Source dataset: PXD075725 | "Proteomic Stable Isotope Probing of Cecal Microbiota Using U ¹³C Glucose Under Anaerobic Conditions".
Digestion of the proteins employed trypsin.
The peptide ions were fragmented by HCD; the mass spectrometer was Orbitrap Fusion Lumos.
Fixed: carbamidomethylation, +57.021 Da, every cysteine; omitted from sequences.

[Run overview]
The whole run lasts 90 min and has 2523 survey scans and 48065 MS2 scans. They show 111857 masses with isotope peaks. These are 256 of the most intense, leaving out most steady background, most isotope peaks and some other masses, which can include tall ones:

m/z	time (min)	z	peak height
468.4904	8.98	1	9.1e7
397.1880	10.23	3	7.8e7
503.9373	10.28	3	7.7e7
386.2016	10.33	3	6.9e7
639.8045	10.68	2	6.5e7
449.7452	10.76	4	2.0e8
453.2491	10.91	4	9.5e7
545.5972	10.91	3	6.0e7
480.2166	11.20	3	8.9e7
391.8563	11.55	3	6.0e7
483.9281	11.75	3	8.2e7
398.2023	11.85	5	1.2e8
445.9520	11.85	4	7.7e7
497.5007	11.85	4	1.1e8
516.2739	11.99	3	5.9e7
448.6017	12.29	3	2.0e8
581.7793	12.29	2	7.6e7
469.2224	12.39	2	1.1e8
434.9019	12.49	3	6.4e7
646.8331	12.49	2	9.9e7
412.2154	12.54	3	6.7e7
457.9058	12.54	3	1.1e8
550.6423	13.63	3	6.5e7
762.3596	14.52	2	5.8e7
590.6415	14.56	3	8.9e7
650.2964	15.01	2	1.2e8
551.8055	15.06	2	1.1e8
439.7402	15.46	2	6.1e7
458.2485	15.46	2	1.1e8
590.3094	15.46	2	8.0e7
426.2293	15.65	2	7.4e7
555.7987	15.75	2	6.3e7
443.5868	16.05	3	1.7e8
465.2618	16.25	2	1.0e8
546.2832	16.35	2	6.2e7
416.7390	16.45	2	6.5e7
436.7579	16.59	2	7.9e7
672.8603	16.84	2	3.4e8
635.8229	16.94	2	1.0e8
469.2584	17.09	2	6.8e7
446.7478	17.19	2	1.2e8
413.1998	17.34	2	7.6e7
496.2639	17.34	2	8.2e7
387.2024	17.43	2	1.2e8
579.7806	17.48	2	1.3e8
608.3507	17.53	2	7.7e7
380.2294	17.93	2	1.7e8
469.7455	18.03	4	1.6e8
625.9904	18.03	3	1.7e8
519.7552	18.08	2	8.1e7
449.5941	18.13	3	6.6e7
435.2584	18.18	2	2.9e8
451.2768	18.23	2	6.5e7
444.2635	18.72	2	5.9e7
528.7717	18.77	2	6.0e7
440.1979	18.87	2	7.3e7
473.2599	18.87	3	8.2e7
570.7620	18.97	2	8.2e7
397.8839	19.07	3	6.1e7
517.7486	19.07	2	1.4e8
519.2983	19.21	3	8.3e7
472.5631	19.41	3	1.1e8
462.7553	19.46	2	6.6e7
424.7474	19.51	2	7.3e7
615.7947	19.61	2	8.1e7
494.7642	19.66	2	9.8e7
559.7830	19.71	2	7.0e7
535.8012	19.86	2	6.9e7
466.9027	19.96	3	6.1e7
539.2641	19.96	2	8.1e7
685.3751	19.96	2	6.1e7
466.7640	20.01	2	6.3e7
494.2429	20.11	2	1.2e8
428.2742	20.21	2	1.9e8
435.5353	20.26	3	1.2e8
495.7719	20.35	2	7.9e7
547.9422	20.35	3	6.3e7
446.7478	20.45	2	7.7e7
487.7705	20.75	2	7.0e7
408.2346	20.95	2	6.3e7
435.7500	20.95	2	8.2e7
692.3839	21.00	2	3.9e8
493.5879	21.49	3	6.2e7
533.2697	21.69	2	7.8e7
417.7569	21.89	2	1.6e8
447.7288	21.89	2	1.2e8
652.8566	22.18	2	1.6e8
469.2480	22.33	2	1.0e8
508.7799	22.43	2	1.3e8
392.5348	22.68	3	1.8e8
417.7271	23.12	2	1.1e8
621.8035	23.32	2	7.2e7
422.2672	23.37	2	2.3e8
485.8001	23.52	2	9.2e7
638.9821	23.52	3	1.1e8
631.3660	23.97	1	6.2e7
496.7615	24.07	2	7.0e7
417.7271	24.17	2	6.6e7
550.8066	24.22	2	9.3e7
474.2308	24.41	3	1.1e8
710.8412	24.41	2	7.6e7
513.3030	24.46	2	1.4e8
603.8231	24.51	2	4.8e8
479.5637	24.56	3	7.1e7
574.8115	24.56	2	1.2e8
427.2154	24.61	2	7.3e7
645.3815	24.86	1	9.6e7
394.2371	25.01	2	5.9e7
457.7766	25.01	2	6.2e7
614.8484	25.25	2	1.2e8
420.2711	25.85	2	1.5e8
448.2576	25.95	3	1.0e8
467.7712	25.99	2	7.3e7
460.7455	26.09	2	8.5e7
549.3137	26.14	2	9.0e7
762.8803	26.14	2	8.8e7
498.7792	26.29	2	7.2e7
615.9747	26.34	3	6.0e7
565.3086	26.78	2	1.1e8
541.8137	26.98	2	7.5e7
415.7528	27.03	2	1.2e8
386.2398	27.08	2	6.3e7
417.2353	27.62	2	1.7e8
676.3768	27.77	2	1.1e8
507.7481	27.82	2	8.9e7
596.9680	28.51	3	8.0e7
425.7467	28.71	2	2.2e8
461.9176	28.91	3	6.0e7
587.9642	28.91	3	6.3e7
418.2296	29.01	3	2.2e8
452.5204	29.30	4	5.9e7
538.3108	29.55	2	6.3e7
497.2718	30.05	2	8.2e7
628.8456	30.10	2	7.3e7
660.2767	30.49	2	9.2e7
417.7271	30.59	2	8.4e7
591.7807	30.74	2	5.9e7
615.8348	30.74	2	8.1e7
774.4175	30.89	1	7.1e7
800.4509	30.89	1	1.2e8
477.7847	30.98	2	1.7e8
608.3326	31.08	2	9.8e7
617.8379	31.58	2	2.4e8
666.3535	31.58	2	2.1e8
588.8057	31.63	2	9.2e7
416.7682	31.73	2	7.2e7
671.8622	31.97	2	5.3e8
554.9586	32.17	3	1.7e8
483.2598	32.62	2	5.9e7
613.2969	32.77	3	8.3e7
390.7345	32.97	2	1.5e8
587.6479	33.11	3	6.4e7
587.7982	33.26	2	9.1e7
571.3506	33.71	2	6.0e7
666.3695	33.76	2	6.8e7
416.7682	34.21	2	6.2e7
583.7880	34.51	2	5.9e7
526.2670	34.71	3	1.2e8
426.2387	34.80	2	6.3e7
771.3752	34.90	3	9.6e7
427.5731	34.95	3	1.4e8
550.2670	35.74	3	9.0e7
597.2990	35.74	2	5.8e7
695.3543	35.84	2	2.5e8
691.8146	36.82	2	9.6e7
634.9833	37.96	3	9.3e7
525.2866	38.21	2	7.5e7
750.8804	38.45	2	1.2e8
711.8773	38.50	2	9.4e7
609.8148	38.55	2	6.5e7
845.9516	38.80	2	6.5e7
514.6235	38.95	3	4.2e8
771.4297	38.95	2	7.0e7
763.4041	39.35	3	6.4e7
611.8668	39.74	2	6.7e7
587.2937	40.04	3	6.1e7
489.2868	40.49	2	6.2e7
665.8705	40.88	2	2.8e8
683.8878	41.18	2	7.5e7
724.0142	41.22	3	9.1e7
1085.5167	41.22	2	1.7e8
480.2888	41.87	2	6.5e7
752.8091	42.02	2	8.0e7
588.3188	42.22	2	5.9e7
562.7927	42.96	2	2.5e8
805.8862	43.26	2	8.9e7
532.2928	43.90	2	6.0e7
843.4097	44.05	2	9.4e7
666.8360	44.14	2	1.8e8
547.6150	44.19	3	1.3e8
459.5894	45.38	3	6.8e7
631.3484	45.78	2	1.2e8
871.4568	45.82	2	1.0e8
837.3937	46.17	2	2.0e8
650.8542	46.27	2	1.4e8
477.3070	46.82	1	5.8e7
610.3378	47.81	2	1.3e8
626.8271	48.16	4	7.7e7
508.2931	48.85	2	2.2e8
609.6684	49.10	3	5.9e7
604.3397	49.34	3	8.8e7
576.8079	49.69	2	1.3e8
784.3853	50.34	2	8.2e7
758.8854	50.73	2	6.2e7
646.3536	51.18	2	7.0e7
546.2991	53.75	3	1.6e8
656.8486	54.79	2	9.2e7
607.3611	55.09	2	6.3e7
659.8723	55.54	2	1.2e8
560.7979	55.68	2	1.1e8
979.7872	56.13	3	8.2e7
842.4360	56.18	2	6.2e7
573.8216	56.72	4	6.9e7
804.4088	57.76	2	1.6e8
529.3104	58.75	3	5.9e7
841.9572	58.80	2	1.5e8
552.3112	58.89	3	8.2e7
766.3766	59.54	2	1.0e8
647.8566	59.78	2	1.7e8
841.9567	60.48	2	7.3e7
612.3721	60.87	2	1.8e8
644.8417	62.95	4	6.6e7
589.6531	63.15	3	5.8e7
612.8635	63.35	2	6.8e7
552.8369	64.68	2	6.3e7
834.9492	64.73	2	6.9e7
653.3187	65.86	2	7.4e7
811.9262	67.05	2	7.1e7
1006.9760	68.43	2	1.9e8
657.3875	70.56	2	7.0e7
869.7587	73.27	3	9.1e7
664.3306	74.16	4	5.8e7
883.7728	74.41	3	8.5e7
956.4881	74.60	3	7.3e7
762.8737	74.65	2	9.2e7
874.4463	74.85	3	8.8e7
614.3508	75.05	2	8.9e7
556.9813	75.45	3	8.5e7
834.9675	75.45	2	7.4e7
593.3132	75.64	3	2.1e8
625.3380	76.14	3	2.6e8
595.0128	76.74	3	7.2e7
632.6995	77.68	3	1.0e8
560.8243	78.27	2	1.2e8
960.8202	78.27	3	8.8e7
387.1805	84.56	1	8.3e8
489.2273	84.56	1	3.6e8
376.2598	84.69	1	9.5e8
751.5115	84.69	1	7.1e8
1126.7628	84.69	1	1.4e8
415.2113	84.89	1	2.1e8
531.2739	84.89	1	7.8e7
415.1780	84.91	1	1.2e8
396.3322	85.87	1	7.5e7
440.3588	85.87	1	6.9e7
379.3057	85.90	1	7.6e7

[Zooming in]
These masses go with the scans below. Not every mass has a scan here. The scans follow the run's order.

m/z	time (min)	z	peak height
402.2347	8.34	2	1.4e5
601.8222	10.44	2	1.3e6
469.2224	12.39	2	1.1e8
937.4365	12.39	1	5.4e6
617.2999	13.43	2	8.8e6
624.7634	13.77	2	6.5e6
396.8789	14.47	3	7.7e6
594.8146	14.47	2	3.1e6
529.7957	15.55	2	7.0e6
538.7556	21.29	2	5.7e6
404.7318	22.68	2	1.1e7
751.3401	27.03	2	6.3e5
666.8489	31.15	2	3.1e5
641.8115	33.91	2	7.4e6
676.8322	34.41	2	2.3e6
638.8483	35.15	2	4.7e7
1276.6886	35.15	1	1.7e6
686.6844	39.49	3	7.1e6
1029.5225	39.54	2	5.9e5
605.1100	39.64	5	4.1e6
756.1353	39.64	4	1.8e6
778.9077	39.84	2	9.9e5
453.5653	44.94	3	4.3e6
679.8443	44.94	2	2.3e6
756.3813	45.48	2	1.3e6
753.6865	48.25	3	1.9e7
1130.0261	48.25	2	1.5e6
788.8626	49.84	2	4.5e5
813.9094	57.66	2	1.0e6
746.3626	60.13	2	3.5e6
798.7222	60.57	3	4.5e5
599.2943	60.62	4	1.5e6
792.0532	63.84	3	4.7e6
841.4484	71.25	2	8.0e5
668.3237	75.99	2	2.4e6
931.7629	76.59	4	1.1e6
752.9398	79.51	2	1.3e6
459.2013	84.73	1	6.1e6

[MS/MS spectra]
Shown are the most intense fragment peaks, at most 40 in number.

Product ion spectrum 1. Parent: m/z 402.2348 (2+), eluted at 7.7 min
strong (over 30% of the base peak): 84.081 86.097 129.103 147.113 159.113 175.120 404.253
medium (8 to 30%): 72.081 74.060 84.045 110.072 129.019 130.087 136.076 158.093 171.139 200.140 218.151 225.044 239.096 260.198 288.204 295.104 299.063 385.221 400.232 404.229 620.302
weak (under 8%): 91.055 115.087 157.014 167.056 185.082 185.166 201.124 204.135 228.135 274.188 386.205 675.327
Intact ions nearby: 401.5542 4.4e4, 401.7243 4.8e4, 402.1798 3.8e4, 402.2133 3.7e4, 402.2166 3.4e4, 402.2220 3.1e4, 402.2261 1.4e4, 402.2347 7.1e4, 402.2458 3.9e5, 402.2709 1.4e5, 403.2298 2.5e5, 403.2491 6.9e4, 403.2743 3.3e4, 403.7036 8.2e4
Best match: no peptide assigned

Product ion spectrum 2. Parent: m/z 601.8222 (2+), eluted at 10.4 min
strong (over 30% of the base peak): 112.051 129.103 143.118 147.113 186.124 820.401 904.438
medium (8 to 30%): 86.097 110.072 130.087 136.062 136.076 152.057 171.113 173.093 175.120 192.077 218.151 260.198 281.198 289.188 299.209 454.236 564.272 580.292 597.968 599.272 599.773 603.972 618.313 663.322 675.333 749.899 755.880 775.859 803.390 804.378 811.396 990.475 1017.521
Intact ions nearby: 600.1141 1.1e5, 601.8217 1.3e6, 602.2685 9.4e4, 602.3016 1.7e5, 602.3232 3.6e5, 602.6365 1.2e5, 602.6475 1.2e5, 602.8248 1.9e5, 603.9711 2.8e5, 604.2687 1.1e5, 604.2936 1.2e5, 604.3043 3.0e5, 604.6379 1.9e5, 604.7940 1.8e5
Best match: GKITQEAADAAK - 99%
Fragment matches: {"129.103": "y1-H2O+", "186.124": "b2+", "904.438": "y9+", "147.113": "y1+", "299.209": "b3+", "86.097": "Imm-L/I", "130.087": "y1-NH3+", "1017.521": "y10+", "675.333": "y7+", "281.198": "b3-H2O+", "289.188": "y3+", "803.390": "y8+", "218.151": "y2+"}

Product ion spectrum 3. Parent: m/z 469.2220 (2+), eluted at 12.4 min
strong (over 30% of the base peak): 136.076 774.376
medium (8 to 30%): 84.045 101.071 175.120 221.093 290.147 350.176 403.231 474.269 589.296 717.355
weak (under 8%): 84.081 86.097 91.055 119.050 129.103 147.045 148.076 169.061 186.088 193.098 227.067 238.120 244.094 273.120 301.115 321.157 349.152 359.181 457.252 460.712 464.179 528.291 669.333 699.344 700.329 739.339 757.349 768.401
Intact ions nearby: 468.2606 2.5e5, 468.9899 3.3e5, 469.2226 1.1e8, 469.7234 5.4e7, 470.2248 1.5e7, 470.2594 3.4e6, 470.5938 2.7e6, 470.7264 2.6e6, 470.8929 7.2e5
Best match: YGQDALDR - 98%
Fragment matches: {"136.076": "Imm-Y", "774.376": "y7+", "589.296": "y5+", "474.269": "y4+", "175.120": "y1+", "101.071": "Imm-Q", "350.176": "y6-H2O++", "221.093": "b2+", "717.355": "y6+", "84.045": "Imm-Q-NH3", "290.147": "y2+", "403.231": "y3+", "193.098": "a2+", "86.097": "Imm-L/I", "757.349": "y7-NH3+", "700.329": "y6-NH3+", "349.152": "b3+", "186.088": "int GQ", "244.094": "int QD", "273.120": "y2-NH3+", "359.181": "y6++", "301.115": "int GQD", "460.712": "precursor-NH3++", "464.179": "b4+", "699.344": "y6-H2O+", "321.157": "a3+"}

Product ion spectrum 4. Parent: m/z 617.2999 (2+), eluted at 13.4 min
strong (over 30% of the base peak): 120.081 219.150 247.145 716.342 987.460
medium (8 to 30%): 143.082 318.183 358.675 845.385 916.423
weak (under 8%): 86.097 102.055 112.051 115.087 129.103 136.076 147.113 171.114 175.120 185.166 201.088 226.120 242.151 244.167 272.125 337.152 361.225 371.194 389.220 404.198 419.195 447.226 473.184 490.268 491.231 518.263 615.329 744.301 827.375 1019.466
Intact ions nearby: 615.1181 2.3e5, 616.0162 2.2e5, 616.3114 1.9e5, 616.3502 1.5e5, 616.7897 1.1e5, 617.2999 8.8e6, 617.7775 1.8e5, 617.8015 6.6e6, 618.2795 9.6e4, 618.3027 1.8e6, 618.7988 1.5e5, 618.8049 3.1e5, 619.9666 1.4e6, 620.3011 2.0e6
Best match: FVAAEPQSCPK - 99%
Fragment matches: {"219.150": "a2+", "716.342": "y6+", "987.460": "y9+", "247.145": "b2+", "120.081": "Imm-F", "318.183": "b3+", "916.423": "y8+", "845.385": "y7+", "358.675": "y6++", "143.082": "int AA", "272.125": "int AAE", "389.220": "b4+", "491.231": "y4+", "129.103": "y1-H2O+", "244.167": "y2+", "115.087": "int AA-CO", "473.184": "int PQSC", "404.198": "y3+", "827.375": "y7-H2O+", "518.263": "b5+", "490.268": "a5+", "147.113": "y1+", "361.225": "a4+", "371.194": "int VAAE", "226.120": "int PQ", "242.151": "int VAA", "201.088": "int AE", "171.114": "int VA", "102.055": "Imm-E"}

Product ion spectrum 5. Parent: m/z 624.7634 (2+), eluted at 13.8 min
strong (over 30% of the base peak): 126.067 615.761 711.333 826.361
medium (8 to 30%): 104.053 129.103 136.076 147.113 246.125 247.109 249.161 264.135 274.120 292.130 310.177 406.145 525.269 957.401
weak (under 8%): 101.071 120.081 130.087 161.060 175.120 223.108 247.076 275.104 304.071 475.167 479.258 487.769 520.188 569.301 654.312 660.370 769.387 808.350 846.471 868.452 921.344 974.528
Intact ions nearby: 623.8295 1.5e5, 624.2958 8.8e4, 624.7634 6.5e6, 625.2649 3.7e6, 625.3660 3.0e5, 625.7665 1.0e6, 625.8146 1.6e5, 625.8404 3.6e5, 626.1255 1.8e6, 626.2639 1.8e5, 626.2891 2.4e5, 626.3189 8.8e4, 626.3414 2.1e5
Best match: QYMDGESQYK - 99%
Fragment matches: {"615.761": "precursor-H2O++", "826.361": "y7+", "711.333": "y6+", "957.401": "y8+", "264.135": "a2+", "104.053": "Imm-M", "136.076": "Imm-Y", "525.269": "y4+", "310.177": "y2+", "129.103": "y1-H2O+", "147.113": "y1+", "292.130": "b2+", "274.120": "b2-H2O+", "406.145": "b3-NH3+", "247.076": "int MD", "520.188": "b4-H2O+", "130.087": "y1-NH3+", "808.350": "y7-H2O+", "101.071": "a1+", "275.104": "b2-NH3+", "654.312": "y5+", "921.344": "b8-H2O+"}

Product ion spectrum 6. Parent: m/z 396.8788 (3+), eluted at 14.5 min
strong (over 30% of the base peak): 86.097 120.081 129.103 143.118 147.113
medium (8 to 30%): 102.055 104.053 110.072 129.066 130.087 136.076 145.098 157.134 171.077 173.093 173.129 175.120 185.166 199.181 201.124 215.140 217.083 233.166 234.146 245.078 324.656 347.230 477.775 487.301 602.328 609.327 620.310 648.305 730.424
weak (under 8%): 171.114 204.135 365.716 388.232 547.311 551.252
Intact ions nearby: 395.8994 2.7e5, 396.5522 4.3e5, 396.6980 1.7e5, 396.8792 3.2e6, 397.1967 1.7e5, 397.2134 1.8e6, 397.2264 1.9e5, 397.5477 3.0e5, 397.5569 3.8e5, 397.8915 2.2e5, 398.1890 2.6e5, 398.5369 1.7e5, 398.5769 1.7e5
Best match: TDELKDVNVR - 99%
Fragment matches: {"86.097": "Imm-L/I", "175.120": "y1+", "602.328": "y5+", "730.424": "y6+", "217.083": "b2+", "487.301": "y4+", "477.775": "y8-H2O++", "102.055": "Imm-E", "388.232": "y3+", "365.716": "y6++"}

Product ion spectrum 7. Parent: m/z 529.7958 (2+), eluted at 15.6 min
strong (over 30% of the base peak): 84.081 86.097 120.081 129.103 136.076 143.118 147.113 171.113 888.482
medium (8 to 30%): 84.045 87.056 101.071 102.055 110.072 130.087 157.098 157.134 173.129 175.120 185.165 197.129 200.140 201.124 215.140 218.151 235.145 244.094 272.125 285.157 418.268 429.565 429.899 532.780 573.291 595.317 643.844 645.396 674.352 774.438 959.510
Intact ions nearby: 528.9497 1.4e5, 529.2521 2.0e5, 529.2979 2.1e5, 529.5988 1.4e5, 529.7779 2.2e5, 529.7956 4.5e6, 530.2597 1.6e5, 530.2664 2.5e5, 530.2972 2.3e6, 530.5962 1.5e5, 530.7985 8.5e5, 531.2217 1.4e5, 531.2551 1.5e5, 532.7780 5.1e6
Best match: VANENISLAK - 99%
Fragment matches: {"86.097": "Imm-L/I", "143.118": "a2+", "129.103": "y1-H2O+", "888.482": "y8+", "171.113": "b2+", "147.113": "y1+", "84.081": "Imm-K-NH3", "959.510": "y9+", "645.396": "y6+", "418.268": "y4+", "218.151": "y2+", "84.045": "Imm-E-H2O", "130.087": "y1-NH3+", "200.140": "y2-H2O+", "774.438": "y7+", "201.124": "y2-NH3+", "87.056": "Imm-N", "102.055": "Imm-E", "244.094": "int NE", "285.157": "b3+"}

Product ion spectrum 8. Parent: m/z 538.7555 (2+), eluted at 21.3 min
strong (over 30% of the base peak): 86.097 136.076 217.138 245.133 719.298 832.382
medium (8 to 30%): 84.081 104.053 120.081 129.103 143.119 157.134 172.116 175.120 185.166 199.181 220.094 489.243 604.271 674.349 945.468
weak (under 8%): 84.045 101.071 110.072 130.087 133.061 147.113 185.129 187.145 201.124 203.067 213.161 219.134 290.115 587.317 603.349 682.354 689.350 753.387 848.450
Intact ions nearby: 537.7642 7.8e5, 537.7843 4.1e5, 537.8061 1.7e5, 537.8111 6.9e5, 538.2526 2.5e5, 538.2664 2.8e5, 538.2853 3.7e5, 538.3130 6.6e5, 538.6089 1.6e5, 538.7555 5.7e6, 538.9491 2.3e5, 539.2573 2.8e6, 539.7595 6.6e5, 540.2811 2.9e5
Best match: MLLDDENAR - 99%
Fragment matches: {"217.138": "a2+", "86.097": "Imm-L/I", "832.382": "y7+", "719.298": "y6+", "245.133": "b2+", "604.271": "y5+", "104.053": "Imm-M", "175.120": "y1+", "489.243": "y4+", "945.468": "y8+", "84.045": "Imm-E-H2O"}

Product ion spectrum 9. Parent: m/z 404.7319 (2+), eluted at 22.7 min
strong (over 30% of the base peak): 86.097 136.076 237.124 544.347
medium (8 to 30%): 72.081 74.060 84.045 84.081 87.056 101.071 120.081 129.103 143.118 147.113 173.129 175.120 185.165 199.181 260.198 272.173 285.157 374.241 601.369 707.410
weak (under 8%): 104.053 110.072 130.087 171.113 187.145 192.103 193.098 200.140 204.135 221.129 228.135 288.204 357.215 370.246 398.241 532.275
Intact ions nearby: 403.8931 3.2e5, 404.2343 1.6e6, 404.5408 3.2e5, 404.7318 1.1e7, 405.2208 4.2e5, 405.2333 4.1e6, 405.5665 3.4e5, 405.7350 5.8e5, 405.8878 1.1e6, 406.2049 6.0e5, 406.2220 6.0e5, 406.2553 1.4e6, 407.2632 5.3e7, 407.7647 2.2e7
Best match: TYGLIGGK - 98%
Fragment matches: {"237.124": "a2+", "86.097": "Imm-L/I", "544.347": "y6+", "136.076": "Imm-Y", "74.060": "a1+", "129.103": "y1-H2O+", "147.113": "y1+", "84.081": "Imm-K-NH3", "374.241": "y4+", "143.118": "int GL-CO", "707.410": "y7+", "130.087": "y1-NH3+", "357.215": "y4-NH3+", "228.135": "int IGG", "171.113": "int GL", "204.135": "y2+"}

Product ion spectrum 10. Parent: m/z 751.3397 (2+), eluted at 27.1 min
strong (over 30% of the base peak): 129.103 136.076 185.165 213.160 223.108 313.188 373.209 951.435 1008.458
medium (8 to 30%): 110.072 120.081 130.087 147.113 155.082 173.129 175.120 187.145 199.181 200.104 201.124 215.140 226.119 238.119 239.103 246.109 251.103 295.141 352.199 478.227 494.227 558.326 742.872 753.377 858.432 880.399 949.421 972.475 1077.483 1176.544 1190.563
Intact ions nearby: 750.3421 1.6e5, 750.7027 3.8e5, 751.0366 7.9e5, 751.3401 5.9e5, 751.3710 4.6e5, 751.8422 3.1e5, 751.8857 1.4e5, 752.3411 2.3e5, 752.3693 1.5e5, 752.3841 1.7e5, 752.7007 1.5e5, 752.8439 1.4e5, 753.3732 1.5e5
Best match: TLHPDNMAAGPASYG - 99%
Fragment matches: {"136.076": "Imm-Y", "1008.458": "b10+", "951.435": "b9+", "200.104": "int AAG", "352.199": "b3+", "239.103": "y2+", "187.145": "a2+", "880.399": "b8+", "110.072": "Imm-H", "226.119": "int AGP", "215.140": "b2+", "494.227": "y5+", "1176.544": "b12+"}

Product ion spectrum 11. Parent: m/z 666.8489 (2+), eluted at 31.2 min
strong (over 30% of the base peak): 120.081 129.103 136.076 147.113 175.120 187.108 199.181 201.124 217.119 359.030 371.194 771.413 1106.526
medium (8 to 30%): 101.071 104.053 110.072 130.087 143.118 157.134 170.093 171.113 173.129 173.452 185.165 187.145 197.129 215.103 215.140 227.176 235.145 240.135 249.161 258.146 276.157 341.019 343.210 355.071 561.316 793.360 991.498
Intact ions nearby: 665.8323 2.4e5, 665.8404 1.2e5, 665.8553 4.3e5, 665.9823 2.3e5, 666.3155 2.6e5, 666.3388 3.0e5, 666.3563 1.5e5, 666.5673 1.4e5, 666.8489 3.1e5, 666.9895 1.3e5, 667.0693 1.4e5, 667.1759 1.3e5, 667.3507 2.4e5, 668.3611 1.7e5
Best match: IIDGYSNLNPAR - 85%; else something else - 15%
Fragment matches: {"136.076": "Imm-Y", "199.181": "a2+", "1106.526": "y10+", "771.413": "y7+", "175.120": "y1+", "991.498": "y9+", "343.210": "y3+", "227.176": "b2+"}

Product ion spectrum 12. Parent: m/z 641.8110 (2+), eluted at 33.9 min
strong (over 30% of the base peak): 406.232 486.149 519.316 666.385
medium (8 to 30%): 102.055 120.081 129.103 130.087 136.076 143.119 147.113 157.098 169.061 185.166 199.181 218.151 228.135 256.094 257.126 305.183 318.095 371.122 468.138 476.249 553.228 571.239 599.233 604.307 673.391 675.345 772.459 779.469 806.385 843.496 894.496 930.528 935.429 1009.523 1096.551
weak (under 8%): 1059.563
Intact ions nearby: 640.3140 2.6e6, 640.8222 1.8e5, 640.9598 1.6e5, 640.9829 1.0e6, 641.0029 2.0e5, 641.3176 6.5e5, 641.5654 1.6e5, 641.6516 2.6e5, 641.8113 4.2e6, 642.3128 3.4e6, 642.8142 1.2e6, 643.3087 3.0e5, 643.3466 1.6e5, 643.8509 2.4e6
Best match: EGSDDIFITSAK - 99%
Fragment matches: {"666.385": "y6+", "486.149": "b5-H2O+", "406.232": "y4+", "519.316": "y5+", "305.183": "y3+", "779.469": "y7+", "129.103": "y1-H2O+", "147.113": "y1+", "599.233": "b6-H2O+", "371.122": "b4-H2O+", "894.496": "y8+", "120.081": "Imm-F", "169.061": "b2-H2O+", "218.151": "y2+", "318.095": "int SDD", "102.055": "a1+", "256.094": "b3-H2O+", "1009.523": "y9+", "1096.551": "y10+", "130.087": "y1-NH3+"}
Likely also present: AANAGGVSVSGLEMAQNSQK (3+, m/z 640.31): b3+ 257.126, y4+ 476.249, y5+ 604.307, y6+ 675.345, y7+ 806.385, y8+ 935.429

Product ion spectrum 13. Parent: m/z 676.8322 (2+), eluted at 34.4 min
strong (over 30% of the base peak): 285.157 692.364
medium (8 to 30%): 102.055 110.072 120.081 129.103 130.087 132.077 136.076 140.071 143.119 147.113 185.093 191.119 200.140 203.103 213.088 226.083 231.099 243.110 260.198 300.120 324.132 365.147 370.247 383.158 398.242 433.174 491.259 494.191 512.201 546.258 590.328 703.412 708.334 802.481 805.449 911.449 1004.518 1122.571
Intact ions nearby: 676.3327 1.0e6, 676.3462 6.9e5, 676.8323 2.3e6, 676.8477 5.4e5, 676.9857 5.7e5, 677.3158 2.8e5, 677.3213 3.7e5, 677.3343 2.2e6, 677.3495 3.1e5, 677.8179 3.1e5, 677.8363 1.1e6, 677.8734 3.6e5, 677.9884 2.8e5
Best match: ETSTEIPYGDLK - 90%
Fragment matches: {"692.364": "y6+", "129.103": "y1-H2O+", "136.076": "Imm-Y", "805.449": "y7+", "433.174": "int PYGD", "213.088": "b2-H2O+", "147.113": "y1+", "231.099": "b2+", "300.120": "b3-H2O+", "203.103": "a2+", "260.198": "y2+", "130.087": "y1-NH3+", "1122.571": "y10+", "546.258": "int PYGDL", "102.055": "a1+"}
Likely also present: FADDTVIVATSGR (2+, m/z 676.35): y5+ 491.259, y6+ 590.328, y7+ 703.412, y8+ 802.481

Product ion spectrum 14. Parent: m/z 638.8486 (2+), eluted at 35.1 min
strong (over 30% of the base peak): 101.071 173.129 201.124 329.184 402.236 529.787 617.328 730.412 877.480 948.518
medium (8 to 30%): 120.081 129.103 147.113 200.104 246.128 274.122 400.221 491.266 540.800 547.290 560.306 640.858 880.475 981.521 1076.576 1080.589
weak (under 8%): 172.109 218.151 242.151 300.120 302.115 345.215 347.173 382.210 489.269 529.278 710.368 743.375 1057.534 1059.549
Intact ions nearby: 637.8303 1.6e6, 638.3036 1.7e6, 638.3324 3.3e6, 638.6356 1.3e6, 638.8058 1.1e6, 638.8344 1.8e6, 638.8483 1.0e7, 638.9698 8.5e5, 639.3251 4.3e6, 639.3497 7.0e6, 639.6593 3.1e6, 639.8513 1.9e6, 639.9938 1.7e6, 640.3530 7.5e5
Best match: SLQAFISQPSAK - 99%
Fragment matches: {"173.129": "a2+", "730.412": "y7+", "402.236": "y4+", "201.124": "b2+", "617.328": "y6+", "877.480": "y8+", "948.518": "y9+", "529.787": "y10-H2O++", "329.184": "b3+", "101.071": "Imm-Q", "400.221": "b4+", "120.081": "Imm-F", "200.104": "int QA", "129.103": "y1-H2O+", "547.290": "b5+", "1076.576": "y10+", "147.113": "y1+", "529.278": "b5-H2O+", "218.151": "y2+", "1059.549": "b10+", "347.173": "int QAF", "172.109": "int QA-CO", "242.151": "int LQ", "382.210": "b4-H2O+"}

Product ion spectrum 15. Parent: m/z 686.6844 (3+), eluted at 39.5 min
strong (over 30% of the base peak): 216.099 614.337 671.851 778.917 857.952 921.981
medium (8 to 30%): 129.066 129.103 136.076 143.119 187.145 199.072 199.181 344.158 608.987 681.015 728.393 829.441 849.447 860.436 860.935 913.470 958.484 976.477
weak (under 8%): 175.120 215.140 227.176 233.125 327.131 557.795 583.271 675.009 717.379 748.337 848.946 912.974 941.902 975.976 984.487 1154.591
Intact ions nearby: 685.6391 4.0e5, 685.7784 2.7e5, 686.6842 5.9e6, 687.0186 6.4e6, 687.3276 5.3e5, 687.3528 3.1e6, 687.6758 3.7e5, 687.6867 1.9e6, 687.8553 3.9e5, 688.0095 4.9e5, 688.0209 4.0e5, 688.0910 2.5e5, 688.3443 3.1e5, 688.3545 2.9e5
Best match: TNQGTTIDLRPICEVGQR - 99%
Fragment matches: {"857.952": "y15++", "614.337": "y10++", "921.981": "y16++", "778.917": "y13++", "671.851": "y11++", "216.099": "b2+", "829.441": "y14++", "913.470": "y16-NH3++", "728.393": "y12++", "681.015": "precursor-NH3+++", "187.145": "int TI-CO", "344.158": "b3+", "958.484": "y8+", "849.447": "y15-H2O++ isotope", "199.072": "b2-NH3+", "912.974": "y16-H2O++", "215.140": "int TI", "327.131": "b3-NH3+", "557.795": "y9++", "848.946": "y15-H2O++", "175.120": "y1+", "748.337": "y6+"}

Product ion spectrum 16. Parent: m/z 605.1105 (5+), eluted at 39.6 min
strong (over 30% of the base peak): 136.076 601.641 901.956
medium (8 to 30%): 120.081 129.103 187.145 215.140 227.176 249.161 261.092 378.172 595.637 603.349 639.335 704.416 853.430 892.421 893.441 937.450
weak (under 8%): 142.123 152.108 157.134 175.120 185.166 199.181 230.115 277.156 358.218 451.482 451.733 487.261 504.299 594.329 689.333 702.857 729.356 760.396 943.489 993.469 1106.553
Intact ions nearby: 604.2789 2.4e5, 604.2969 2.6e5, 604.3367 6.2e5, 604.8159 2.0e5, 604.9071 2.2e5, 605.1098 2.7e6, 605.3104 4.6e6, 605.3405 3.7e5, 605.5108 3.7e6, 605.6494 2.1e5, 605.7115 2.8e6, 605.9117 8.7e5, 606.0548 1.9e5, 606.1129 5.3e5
Best match: LTNGKEVNSYIPGEGHNLQEHSIVMVR - 90%
Fragment matches: {"601.641": "y16+++", "901.956": "y16++", "136.076": "Imm-Y", "187.145": "a2+", "215.140": "b2+", "249.161": "int YI-CO", "639.335": "y17+++", "893.441": "y16-NH3++", "704.416": "y6+", "853.430": "y15++", "1106.553": "b10+", "504.299": "y4+", "760.396": "y13++", "175.120": "y1+", "277.156": "int YI", "943.489": "b9+"}

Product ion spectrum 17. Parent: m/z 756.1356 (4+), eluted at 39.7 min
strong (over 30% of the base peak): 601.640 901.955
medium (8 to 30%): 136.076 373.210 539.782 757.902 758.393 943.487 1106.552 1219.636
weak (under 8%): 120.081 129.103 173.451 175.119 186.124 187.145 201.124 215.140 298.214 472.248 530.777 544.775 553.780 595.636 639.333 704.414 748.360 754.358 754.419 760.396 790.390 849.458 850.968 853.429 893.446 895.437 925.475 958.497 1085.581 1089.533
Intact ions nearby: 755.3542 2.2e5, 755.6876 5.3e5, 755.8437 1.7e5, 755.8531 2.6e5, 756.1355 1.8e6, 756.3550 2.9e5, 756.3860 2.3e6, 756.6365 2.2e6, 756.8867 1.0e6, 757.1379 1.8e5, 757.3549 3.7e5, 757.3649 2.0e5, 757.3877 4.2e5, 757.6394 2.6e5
The same neutral mass as scan 16, at another charge and at about the same time. Recurring here: scan 16's b10+, y1+, y6+, y13++, y15++, y16++, y16+++ and y17+++.
Best match: LTNGKEVNSYIPGEGHNLQEHSIVMVR - 90%
Fragment matches: {"901.955": "y16++", "601.640": "y16+++", "136.076": "Imm-Y", "1106.552": "b10+", "943.487": "b9+", "1219.636": "b11+", "893.446": "y16-NH3++", "853.429": "y15++", "215.140": "b2+", "958.497": "y17++", "175.119": "y1+", "201.124": "int SI", "544.775": "b10-H2O++", "760.396": "y13++", "925.475": "b9-H2O+", "553.780": "b10++", "472.248": "b9++", "1089.533": "b10-NH3+", "186.124": "int GK", "639.333": "y17+++", "704.414": "y6+", "187.145": "a2+"}

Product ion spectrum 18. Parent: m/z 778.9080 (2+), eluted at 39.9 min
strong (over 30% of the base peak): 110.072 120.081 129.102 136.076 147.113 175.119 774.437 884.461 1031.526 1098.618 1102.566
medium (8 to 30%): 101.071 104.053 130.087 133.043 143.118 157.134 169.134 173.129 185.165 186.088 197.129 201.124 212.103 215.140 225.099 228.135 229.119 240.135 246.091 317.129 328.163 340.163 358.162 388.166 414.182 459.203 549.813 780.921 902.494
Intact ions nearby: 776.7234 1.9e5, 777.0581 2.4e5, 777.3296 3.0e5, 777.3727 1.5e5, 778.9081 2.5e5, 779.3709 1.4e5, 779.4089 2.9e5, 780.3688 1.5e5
Best match: AAMNAPVQGSAADLIK - 90%
Fragment matches: {"1098.618": "y11+", "129.102": "y1-H2O+", "147.113": "y1+", "774.437": "y8+", "459.203": "b5+", "130.087": "y1-NH3+", "388.166": "b4+", "317.129": "int AMN", "104.053": "Imm-M", "101.071": "Imm-Q", "549.813": "y11++", "902.494": "y9+", "414.182": "int MNAP"}
Likely also present: GPNALAFGADQVAPAR (2+, m/z 777.90): y1+ 175.119, b4+ 340.163, y9+ 884.461, y10+ 1031.526, y11+ 1102.566

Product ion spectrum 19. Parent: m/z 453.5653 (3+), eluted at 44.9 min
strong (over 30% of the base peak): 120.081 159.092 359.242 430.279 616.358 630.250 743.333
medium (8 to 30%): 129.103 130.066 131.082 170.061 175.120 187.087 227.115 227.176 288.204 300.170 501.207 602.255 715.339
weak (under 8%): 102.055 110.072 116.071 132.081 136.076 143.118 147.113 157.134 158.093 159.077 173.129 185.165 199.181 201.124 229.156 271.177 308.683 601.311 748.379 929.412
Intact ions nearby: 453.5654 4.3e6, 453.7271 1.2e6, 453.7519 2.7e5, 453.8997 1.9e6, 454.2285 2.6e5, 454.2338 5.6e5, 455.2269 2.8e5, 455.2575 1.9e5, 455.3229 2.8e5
Best match: NRDDELWAALR - 99%
Fragment matches: {"430.279": "y4+", "630.250": "b5+", "159.092": "Imm-W", "743.333": "b6+", "616.358": "y5+", "359.242": "y3+", "501.207": "b4+", "175.120": "y1+", "300.170": "y5-NH3++", "715.339": "a6+", "288.204": "y2+", "602.255": "a5+", "271.177": "y2-NH3+", "102.055": "Imm-E", "929.412": "b7+", "158.093": "y1-NH3+", "308.683": "y5++"}

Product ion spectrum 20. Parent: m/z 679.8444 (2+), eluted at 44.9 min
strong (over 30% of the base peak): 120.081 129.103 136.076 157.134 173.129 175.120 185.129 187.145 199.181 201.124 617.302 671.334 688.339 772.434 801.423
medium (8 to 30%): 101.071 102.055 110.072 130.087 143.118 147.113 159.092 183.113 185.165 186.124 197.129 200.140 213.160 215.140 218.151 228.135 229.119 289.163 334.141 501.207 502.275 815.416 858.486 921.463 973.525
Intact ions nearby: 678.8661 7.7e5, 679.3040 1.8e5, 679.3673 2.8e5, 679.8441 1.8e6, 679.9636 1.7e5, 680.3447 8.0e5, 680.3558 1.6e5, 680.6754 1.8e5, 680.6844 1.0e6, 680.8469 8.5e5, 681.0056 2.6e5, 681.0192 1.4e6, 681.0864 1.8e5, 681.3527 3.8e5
Best match: NRDDELWAALR - 90%
Fragment matches: {"175.120": "y1+", "671.334": "precursor-NH3++", "159.092": "Imm-W", "501.207": "b4+", "858.486": "y7+", "973.525": "y8+", "102.055": "Imm-E"}
Likely also present: LATEEGYKTFVIADNVGGR (3+, m/z 680.68): b2+ 185.129, y3+ 289.163, y5+ 502.275, y6+ 617.302, y7+ 688.339, y8+ 801.423

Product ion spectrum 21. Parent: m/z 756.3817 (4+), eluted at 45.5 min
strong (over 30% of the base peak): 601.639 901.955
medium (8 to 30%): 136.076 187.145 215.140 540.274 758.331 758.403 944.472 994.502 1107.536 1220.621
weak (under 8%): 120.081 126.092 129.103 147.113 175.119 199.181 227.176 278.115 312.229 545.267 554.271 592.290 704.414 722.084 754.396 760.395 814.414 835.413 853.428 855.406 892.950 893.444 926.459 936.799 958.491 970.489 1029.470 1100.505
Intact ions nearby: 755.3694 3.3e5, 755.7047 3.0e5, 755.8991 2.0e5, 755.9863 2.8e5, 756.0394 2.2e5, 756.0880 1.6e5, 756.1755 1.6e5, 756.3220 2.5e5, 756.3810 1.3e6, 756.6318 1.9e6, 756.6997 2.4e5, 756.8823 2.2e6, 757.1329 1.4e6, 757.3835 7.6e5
Compared with scan 16, this peptide measures about 0.98 Da heavier. Shared peaks include that scan's b2+, y1+, y6+, y13++, y15++, y16++ and y16+++. Moved by the same mass: scan 16's b9+ to 944.472, b10+ to 1107.536.
Best match: LTN(deam)GKEVNSYIPGEGHNLQEHSIVMVR - 70%; else LTNGKEVN(deam)SYIPGEGHNLQEHSIVMVR - 15%; else something else - 15%
The doubt is over which residue is modified.
Fragment matches (best match): {"901.955": "y16++", "601.639": "y16+++", "136.076": "Imm-Y", "1107.536": "b10+", "1220.621": "b11+", "215.140": "b2+", "944.472": "b9+", "187.145": "a2+", "853.428": "y15++", "893.444": "y16-NH3++", "545.267": "b10-H2O++", "936.799": "y25+++", "175.119": "y1+", "958.491": "y17++", "554.271": "b10++", "892.950": "y16-H2O++", "970.489": "y26+++", "760.395": "y13++", "704.414": "y6+", "926.459": "b9-H2O+"}

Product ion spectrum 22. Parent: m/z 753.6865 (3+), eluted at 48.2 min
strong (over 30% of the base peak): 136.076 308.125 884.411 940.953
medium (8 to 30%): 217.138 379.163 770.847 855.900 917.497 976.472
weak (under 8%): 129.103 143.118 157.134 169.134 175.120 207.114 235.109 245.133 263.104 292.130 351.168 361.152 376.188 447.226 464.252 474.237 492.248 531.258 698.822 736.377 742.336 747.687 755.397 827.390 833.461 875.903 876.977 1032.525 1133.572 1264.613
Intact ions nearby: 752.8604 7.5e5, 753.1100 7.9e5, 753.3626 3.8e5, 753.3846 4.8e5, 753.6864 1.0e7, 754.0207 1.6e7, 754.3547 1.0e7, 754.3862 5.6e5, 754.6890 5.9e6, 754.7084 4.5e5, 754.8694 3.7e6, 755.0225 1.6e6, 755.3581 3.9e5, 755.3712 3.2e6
Best match: SGYALGGLGSGICTNDEEFRR - 99%
Fragment matches: {"884.411": "y16++", "940.953": "y17++", "136.076": "Imm-Y", "308.125": "b3+", "379.163": "b4+", "770.847": "y13++", "855.900": "y15++", "976.472": "y18++", "464.252": "a5+", "492.248": "b5+", "827.390": "y14++", "742.336": "y12++", "736.377": "y5+", "361.152": "b4-H2O+", "351.168": "a4+", "875.903": "y16-NH3++", "235.109": "int YA", "698.822": "y11++", "175.120": "y1+", "747.687": "precursor-H2O+++", "292.130": "int GYA", "474.237": "b5-H2O+", "207.114": "int YA-CO", "531.258": "b6-H2O+"}

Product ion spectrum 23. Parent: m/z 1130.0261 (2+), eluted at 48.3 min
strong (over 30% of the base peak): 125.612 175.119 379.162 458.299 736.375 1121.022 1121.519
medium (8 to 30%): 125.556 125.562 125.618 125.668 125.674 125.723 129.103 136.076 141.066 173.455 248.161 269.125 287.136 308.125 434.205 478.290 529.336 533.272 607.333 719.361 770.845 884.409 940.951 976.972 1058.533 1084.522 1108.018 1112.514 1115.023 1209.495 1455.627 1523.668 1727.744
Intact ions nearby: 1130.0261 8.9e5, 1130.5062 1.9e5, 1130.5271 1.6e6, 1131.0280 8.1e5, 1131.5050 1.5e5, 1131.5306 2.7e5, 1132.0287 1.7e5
Same neutral mass as scan 22, at another charge and at about the same time. Recurring here: scan 22's b3+, b4+, y1+, y5+, y13++, y16++ and y17++.
Best match: SGYALGGLGSGICTNDEEFRR - 90%
Fragment matches: {"1121.519": "precursor-NH3++", "736.375": "y5+", "175.119": "y1+", "1121.022": "precursor-H2O++", "379.162": "b4+", "308.125": "b3+", "136.076": "Imm-Y", "478.290": "y3+", "1209.495": "y9-NH3+", "607.333": "y4+", "884.409": "y16++", "940.951": "y17++", "770.845": "y13++"}

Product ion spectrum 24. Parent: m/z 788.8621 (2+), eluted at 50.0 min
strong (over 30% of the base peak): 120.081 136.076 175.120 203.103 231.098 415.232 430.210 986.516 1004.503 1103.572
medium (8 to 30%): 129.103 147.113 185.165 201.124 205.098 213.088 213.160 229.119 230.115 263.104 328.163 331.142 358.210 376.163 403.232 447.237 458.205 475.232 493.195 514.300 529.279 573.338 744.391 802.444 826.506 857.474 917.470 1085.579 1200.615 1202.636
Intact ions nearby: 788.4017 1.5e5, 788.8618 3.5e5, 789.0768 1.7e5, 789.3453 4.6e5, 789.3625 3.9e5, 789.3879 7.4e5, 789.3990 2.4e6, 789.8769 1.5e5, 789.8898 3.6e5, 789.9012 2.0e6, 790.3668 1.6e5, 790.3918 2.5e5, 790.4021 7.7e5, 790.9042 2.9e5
Best match: IDVPDVMMCNTPGK - 60%; else something else - 40%
Fragment matches: {"129.103": "y1-H2O+", "229.119": "b2+", "201.124": "a2+", "147.113": "y1+"}
Likely also present: TEFDVELTEVGPNK (2+, m/z 789.39): b2+ 231.098, y3+ 358.210, y4+ 415.232, b4+ 493.195, y5+ 514.300, y7+ 744.391, y8+ 857.474, y9+ 986.516, y10+ 1085.579, y11+ 1200.615

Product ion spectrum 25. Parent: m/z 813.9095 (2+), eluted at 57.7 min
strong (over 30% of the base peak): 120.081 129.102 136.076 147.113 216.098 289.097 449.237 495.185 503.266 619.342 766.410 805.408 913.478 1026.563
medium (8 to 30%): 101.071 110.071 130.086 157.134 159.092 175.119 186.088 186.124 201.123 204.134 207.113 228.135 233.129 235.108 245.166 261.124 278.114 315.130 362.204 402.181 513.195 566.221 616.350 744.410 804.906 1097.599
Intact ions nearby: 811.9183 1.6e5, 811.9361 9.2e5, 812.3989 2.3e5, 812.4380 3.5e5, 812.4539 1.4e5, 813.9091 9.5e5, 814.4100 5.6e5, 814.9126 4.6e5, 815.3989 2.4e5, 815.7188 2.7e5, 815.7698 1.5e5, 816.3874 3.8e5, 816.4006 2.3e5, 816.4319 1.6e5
Best match: QGENTAIFFGLSGTGK - 99%
Fragment matches: {"120.081": "Imm-F", "913.478": "y9+", "129.102": "y1-H2O+", "619.342": "y7+", "147.113": "y1+", "1026.563": "y10+", "216.098": "int NT", "766.410": "y8+", "805.408": "precursor-H2O++ isotope", "449.237": "y5+", "804.906": "precursor-H2O++", "1097.599": "y11+", "513.195": "b5-NH3+", "362.204": "y4+", "186.124": "y2-H2O+", "130.086": "y1-NH3+", "101.071": "a1+", "315.130": "b3+", "186.088": "b2+", "201.123": "int LS", "204.134": "y2+"}

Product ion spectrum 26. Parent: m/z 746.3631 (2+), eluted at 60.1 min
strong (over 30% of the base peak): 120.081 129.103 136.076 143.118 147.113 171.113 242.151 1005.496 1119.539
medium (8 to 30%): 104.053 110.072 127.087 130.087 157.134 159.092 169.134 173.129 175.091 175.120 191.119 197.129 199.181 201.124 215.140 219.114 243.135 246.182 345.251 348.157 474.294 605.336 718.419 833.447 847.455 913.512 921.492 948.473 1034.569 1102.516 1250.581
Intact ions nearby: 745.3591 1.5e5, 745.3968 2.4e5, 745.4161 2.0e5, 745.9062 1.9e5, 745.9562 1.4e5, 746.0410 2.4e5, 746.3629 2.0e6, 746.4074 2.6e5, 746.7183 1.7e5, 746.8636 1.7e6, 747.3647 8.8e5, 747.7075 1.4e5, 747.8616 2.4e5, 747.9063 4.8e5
Best match: GLAMNGDDLMEVVK - 99%
Fragment matches: {"143.118": "a2+", "242.151": "b3+", "171.113": "b2+", "1119.539": "y10+", "1005.496": "y9+", "129.103": "y1-H2O+", "147.113": "y1+", "246.182": "y2+", "474.294": "y4+", "605.336": "y5+", "833.447": "y7+", "345.251": "y3+", "104.053": "Imm-M", "130.087": "y1-NH3+", "718.419": "y6+", "1250.581": "y11+", "948.473": "y8+", "1102.516": "y10-NH3+"}

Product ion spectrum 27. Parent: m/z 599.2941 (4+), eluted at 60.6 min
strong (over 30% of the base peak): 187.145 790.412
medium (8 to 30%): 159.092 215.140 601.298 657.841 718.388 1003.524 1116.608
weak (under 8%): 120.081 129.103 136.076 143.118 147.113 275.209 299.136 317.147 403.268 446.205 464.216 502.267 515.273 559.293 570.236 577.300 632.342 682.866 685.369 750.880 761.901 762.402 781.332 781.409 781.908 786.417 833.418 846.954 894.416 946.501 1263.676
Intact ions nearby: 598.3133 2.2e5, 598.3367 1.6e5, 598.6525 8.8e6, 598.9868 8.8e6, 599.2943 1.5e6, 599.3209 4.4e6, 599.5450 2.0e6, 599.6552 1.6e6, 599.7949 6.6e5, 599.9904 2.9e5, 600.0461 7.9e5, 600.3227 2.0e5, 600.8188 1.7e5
Best match: SMHDVPNIWLGDDKTFYVTR - 90%
Fragment matches: {"159.092": "Imm-W", "657.841": "y11++", "601.298": "y10++", "750.880": "y12++", "570.236": "b5+", "894.416": "b8+", "781.332": "b7+", "786.417": "y6+", "120.081": "Imm-F", "136.076": "Imm-Y", "515.273": "y8++", "685.369": "y5+"}
Likely also present: TLGSATFLGLDWEQKK (3+, m/z 598.65): y1+ 147.113, b2+ 215.140, y2+ 275.209, y3+ 403.268, y5+ 718.388, y6+ 833.418, y7+ 946.501, y8+ 1003.524, y9+ 1116.608, y10+ 1263.676

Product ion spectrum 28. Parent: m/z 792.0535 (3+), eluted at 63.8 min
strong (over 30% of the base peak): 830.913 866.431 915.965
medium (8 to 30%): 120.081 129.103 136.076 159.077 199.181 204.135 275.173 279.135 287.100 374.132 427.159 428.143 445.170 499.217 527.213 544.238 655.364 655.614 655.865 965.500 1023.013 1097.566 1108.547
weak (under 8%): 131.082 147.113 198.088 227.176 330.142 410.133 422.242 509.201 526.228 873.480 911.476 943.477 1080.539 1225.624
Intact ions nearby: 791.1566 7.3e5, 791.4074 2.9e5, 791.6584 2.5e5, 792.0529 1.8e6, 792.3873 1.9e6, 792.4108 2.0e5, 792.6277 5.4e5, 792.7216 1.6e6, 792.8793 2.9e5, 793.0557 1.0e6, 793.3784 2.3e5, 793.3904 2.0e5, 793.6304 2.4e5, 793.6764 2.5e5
Best match: ASGNDVVAPYADRFPGSTFFAGK - 99%
Fragment matches: {"915.965": "y17++", "866.431": "y16++", "830.913": "y15++", "965.500": "y18++", "1023.013": "y19++", "445.170": "b5+", "129.103": "y1-H2O+", "527.213": "b6-NH3+", "428.143": "b5-NH3+", "544.238": "b6+", "136.076": "Imm-Y", "120.081": "Imm-F", "374.132": "int SGND", "287.100": "int GND", "427.159": "b5-H2O+", "204.135": "y2+", "1108.547": "y21++", "275.173": "y3+", "159.077": "b2+", "147.113": "y1+", "526.228": "b6-H2O+", "131.082": "a2+", "330.142": "b4+", "198.088": "b3-H2O+", "422.242": "y4+"}

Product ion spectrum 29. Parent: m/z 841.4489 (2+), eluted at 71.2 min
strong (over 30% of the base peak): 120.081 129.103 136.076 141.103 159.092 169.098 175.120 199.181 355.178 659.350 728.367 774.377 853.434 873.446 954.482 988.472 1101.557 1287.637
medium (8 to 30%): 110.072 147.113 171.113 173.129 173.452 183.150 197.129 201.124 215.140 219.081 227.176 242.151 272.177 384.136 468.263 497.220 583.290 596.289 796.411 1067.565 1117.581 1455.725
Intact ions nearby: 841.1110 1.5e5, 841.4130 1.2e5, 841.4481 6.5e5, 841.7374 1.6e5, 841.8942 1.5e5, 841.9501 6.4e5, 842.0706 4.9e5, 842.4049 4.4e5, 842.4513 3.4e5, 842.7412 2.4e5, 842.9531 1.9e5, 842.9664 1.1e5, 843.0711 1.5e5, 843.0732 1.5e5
Best match: LVPAWIEVDQENLR - 90%
Fragment matches: {"159.092": "Imm-W", "774.377": "y6+", "873.446": "y7+", "175.120": "y1+", "659.350": "y5+"}

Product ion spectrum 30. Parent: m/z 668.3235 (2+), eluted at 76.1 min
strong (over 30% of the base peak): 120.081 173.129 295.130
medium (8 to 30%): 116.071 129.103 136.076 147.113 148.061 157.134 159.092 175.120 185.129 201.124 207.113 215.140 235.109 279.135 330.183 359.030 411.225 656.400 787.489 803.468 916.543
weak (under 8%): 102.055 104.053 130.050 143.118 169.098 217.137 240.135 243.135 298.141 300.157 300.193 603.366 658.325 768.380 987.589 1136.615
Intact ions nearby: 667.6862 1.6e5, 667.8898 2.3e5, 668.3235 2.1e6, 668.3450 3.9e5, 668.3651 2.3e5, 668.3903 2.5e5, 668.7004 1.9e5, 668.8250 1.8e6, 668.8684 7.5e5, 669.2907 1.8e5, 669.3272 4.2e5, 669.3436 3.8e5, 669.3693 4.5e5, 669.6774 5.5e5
Best match: TVVWNGPMGVFE - 65%; else something else - 35%
Fragment matches: {"120.081": "Imm-F", "295.130": "y2+", "173.129": "a2+", "201.124": "b2+", "148.061": "y1+", "159.092": "Imm-W", "102.055": "Imm-E", "130.050": "y1-H2O+", "300.193": "b3+", "104.053": "Imm-M"}

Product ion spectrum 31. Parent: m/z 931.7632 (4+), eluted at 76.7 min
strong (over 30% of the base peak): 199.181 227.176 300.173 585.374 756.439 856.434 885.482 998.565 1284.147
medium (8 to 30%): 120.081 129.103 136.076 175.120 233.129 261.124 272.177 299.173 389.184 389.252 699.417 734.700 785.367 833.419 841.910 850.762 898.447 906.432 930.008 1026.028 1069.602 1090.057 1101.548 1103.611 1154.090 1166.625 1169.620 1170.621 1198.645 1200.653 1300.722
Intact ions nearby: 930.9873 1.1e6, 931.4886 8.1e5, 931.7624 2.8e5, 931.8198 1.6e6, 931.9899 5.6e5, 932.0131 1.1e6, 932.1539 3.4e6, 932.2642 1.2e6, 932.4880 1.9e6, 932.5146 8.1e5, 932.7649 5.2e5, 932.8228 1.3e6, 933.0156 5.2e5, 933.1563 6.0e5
Best match: unidentified

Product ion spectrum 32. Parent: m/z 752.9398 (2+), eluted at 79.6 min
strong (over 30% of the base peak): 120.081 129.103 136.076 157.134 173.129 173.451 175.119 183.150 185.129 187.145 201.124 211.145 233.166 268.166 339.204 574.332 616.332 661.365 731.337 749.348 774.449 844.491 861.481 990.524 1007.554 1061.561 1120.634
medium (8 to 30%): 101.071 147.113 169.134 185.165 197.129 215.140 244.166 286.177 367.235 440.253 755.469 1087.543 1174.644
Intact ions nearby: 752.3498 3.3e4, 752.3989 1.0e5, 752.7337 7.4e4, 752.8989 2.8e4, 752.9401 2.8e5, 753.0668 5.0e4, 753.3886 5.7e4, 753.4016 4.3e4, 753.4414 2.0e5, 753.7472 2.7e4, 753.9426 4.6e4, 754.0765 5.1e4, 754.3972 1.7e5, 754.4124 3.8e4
Best match: LATVLYNLLESIR - 99%
Fragment matches: {"990.524": "y8-NH3+", "1007.554": "y8+", "175.119": "y1+", "1120.634": "y9+", "136.076": "Imm-Y", "268.166": "b3-H2O+", "844.491": "y7+", "185.129": "b2+", "157.134": "a2+", "286.177": "b3+", "367.235": "b4-H2O+"}

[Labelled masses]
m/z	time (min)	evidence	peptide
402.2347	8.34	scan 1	unknown
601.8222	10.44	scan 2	GKITQEAADAAK
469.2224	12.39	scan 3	YGQDALDR
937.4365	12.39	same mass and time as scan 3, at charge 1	YGQDALDR
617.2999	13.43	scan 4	FVAAEPQSCPK
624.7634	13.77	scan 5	QYMDGESQYK
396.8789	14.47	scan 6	TDELKDVNVR
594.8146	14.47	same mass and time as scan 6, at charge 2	TDELKDVNVR
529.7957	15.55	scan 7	VANENISLAK
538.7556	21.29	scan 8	MLLDDENAR
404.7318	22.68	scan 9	TYGLIGGK
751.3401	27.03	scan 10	TLHPDNMAAGPASYG
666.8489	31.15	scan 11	IIDGYSNLNPAR
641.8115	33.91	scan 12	EGSDDIFITSAK
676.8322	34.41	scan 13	ETSTEIPYGDLK
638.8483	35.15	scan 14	SLQAFISQPSAK
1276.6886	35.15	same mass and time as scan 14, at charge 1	SLQAFISQPSAK
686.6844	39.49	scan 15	TNQGTTIDLRPICEVGQR
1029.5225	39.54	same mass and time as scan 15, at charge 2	TNQGTTIDLRPICEVGQR
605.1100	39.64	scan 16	LTNGKEVNSYIPGEGHNLQEHSIVMVR
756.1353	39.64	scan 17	LTNGKEVNSYIPGEGHNLQEHSIVMVR
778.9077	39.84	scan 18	AAMNAPVQGSAADLIK
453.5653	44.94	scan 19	NRDDELWAALR
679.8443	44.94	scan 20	NRDDELWAALR
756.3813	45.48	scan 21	LTN(deam)GKEVNSYIPGEGHNLQEHSIVMVR (site uncertain)
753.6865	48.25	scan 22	SGYALGGLGSGICTNDEEFRR
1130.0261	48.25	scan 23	SGYALGGLGSGICTNDEEFRR
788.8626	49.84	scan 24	IDVPDVMMCNTPGK (uncertain)
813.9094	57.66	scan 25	QGENTAIFFGLSGTGK
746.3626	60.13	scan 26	GLAMNGDDLMEVVK
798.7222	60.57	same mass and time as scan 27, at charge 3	SMHDVPNIWLGDDKTFYVTR
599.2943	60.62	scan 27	SMHDVPNIWLGDDKTFYVTR
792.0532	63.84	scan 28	ASGNDVVAPYADRFPGSTFFAGK
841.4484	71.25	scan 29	LVPAWIEVDQENLR
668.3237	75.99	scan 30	TVVWNGPMGVFE (uncertain)
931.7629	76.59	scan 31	unknown
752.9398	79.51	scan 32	LATVLYNLLESIR
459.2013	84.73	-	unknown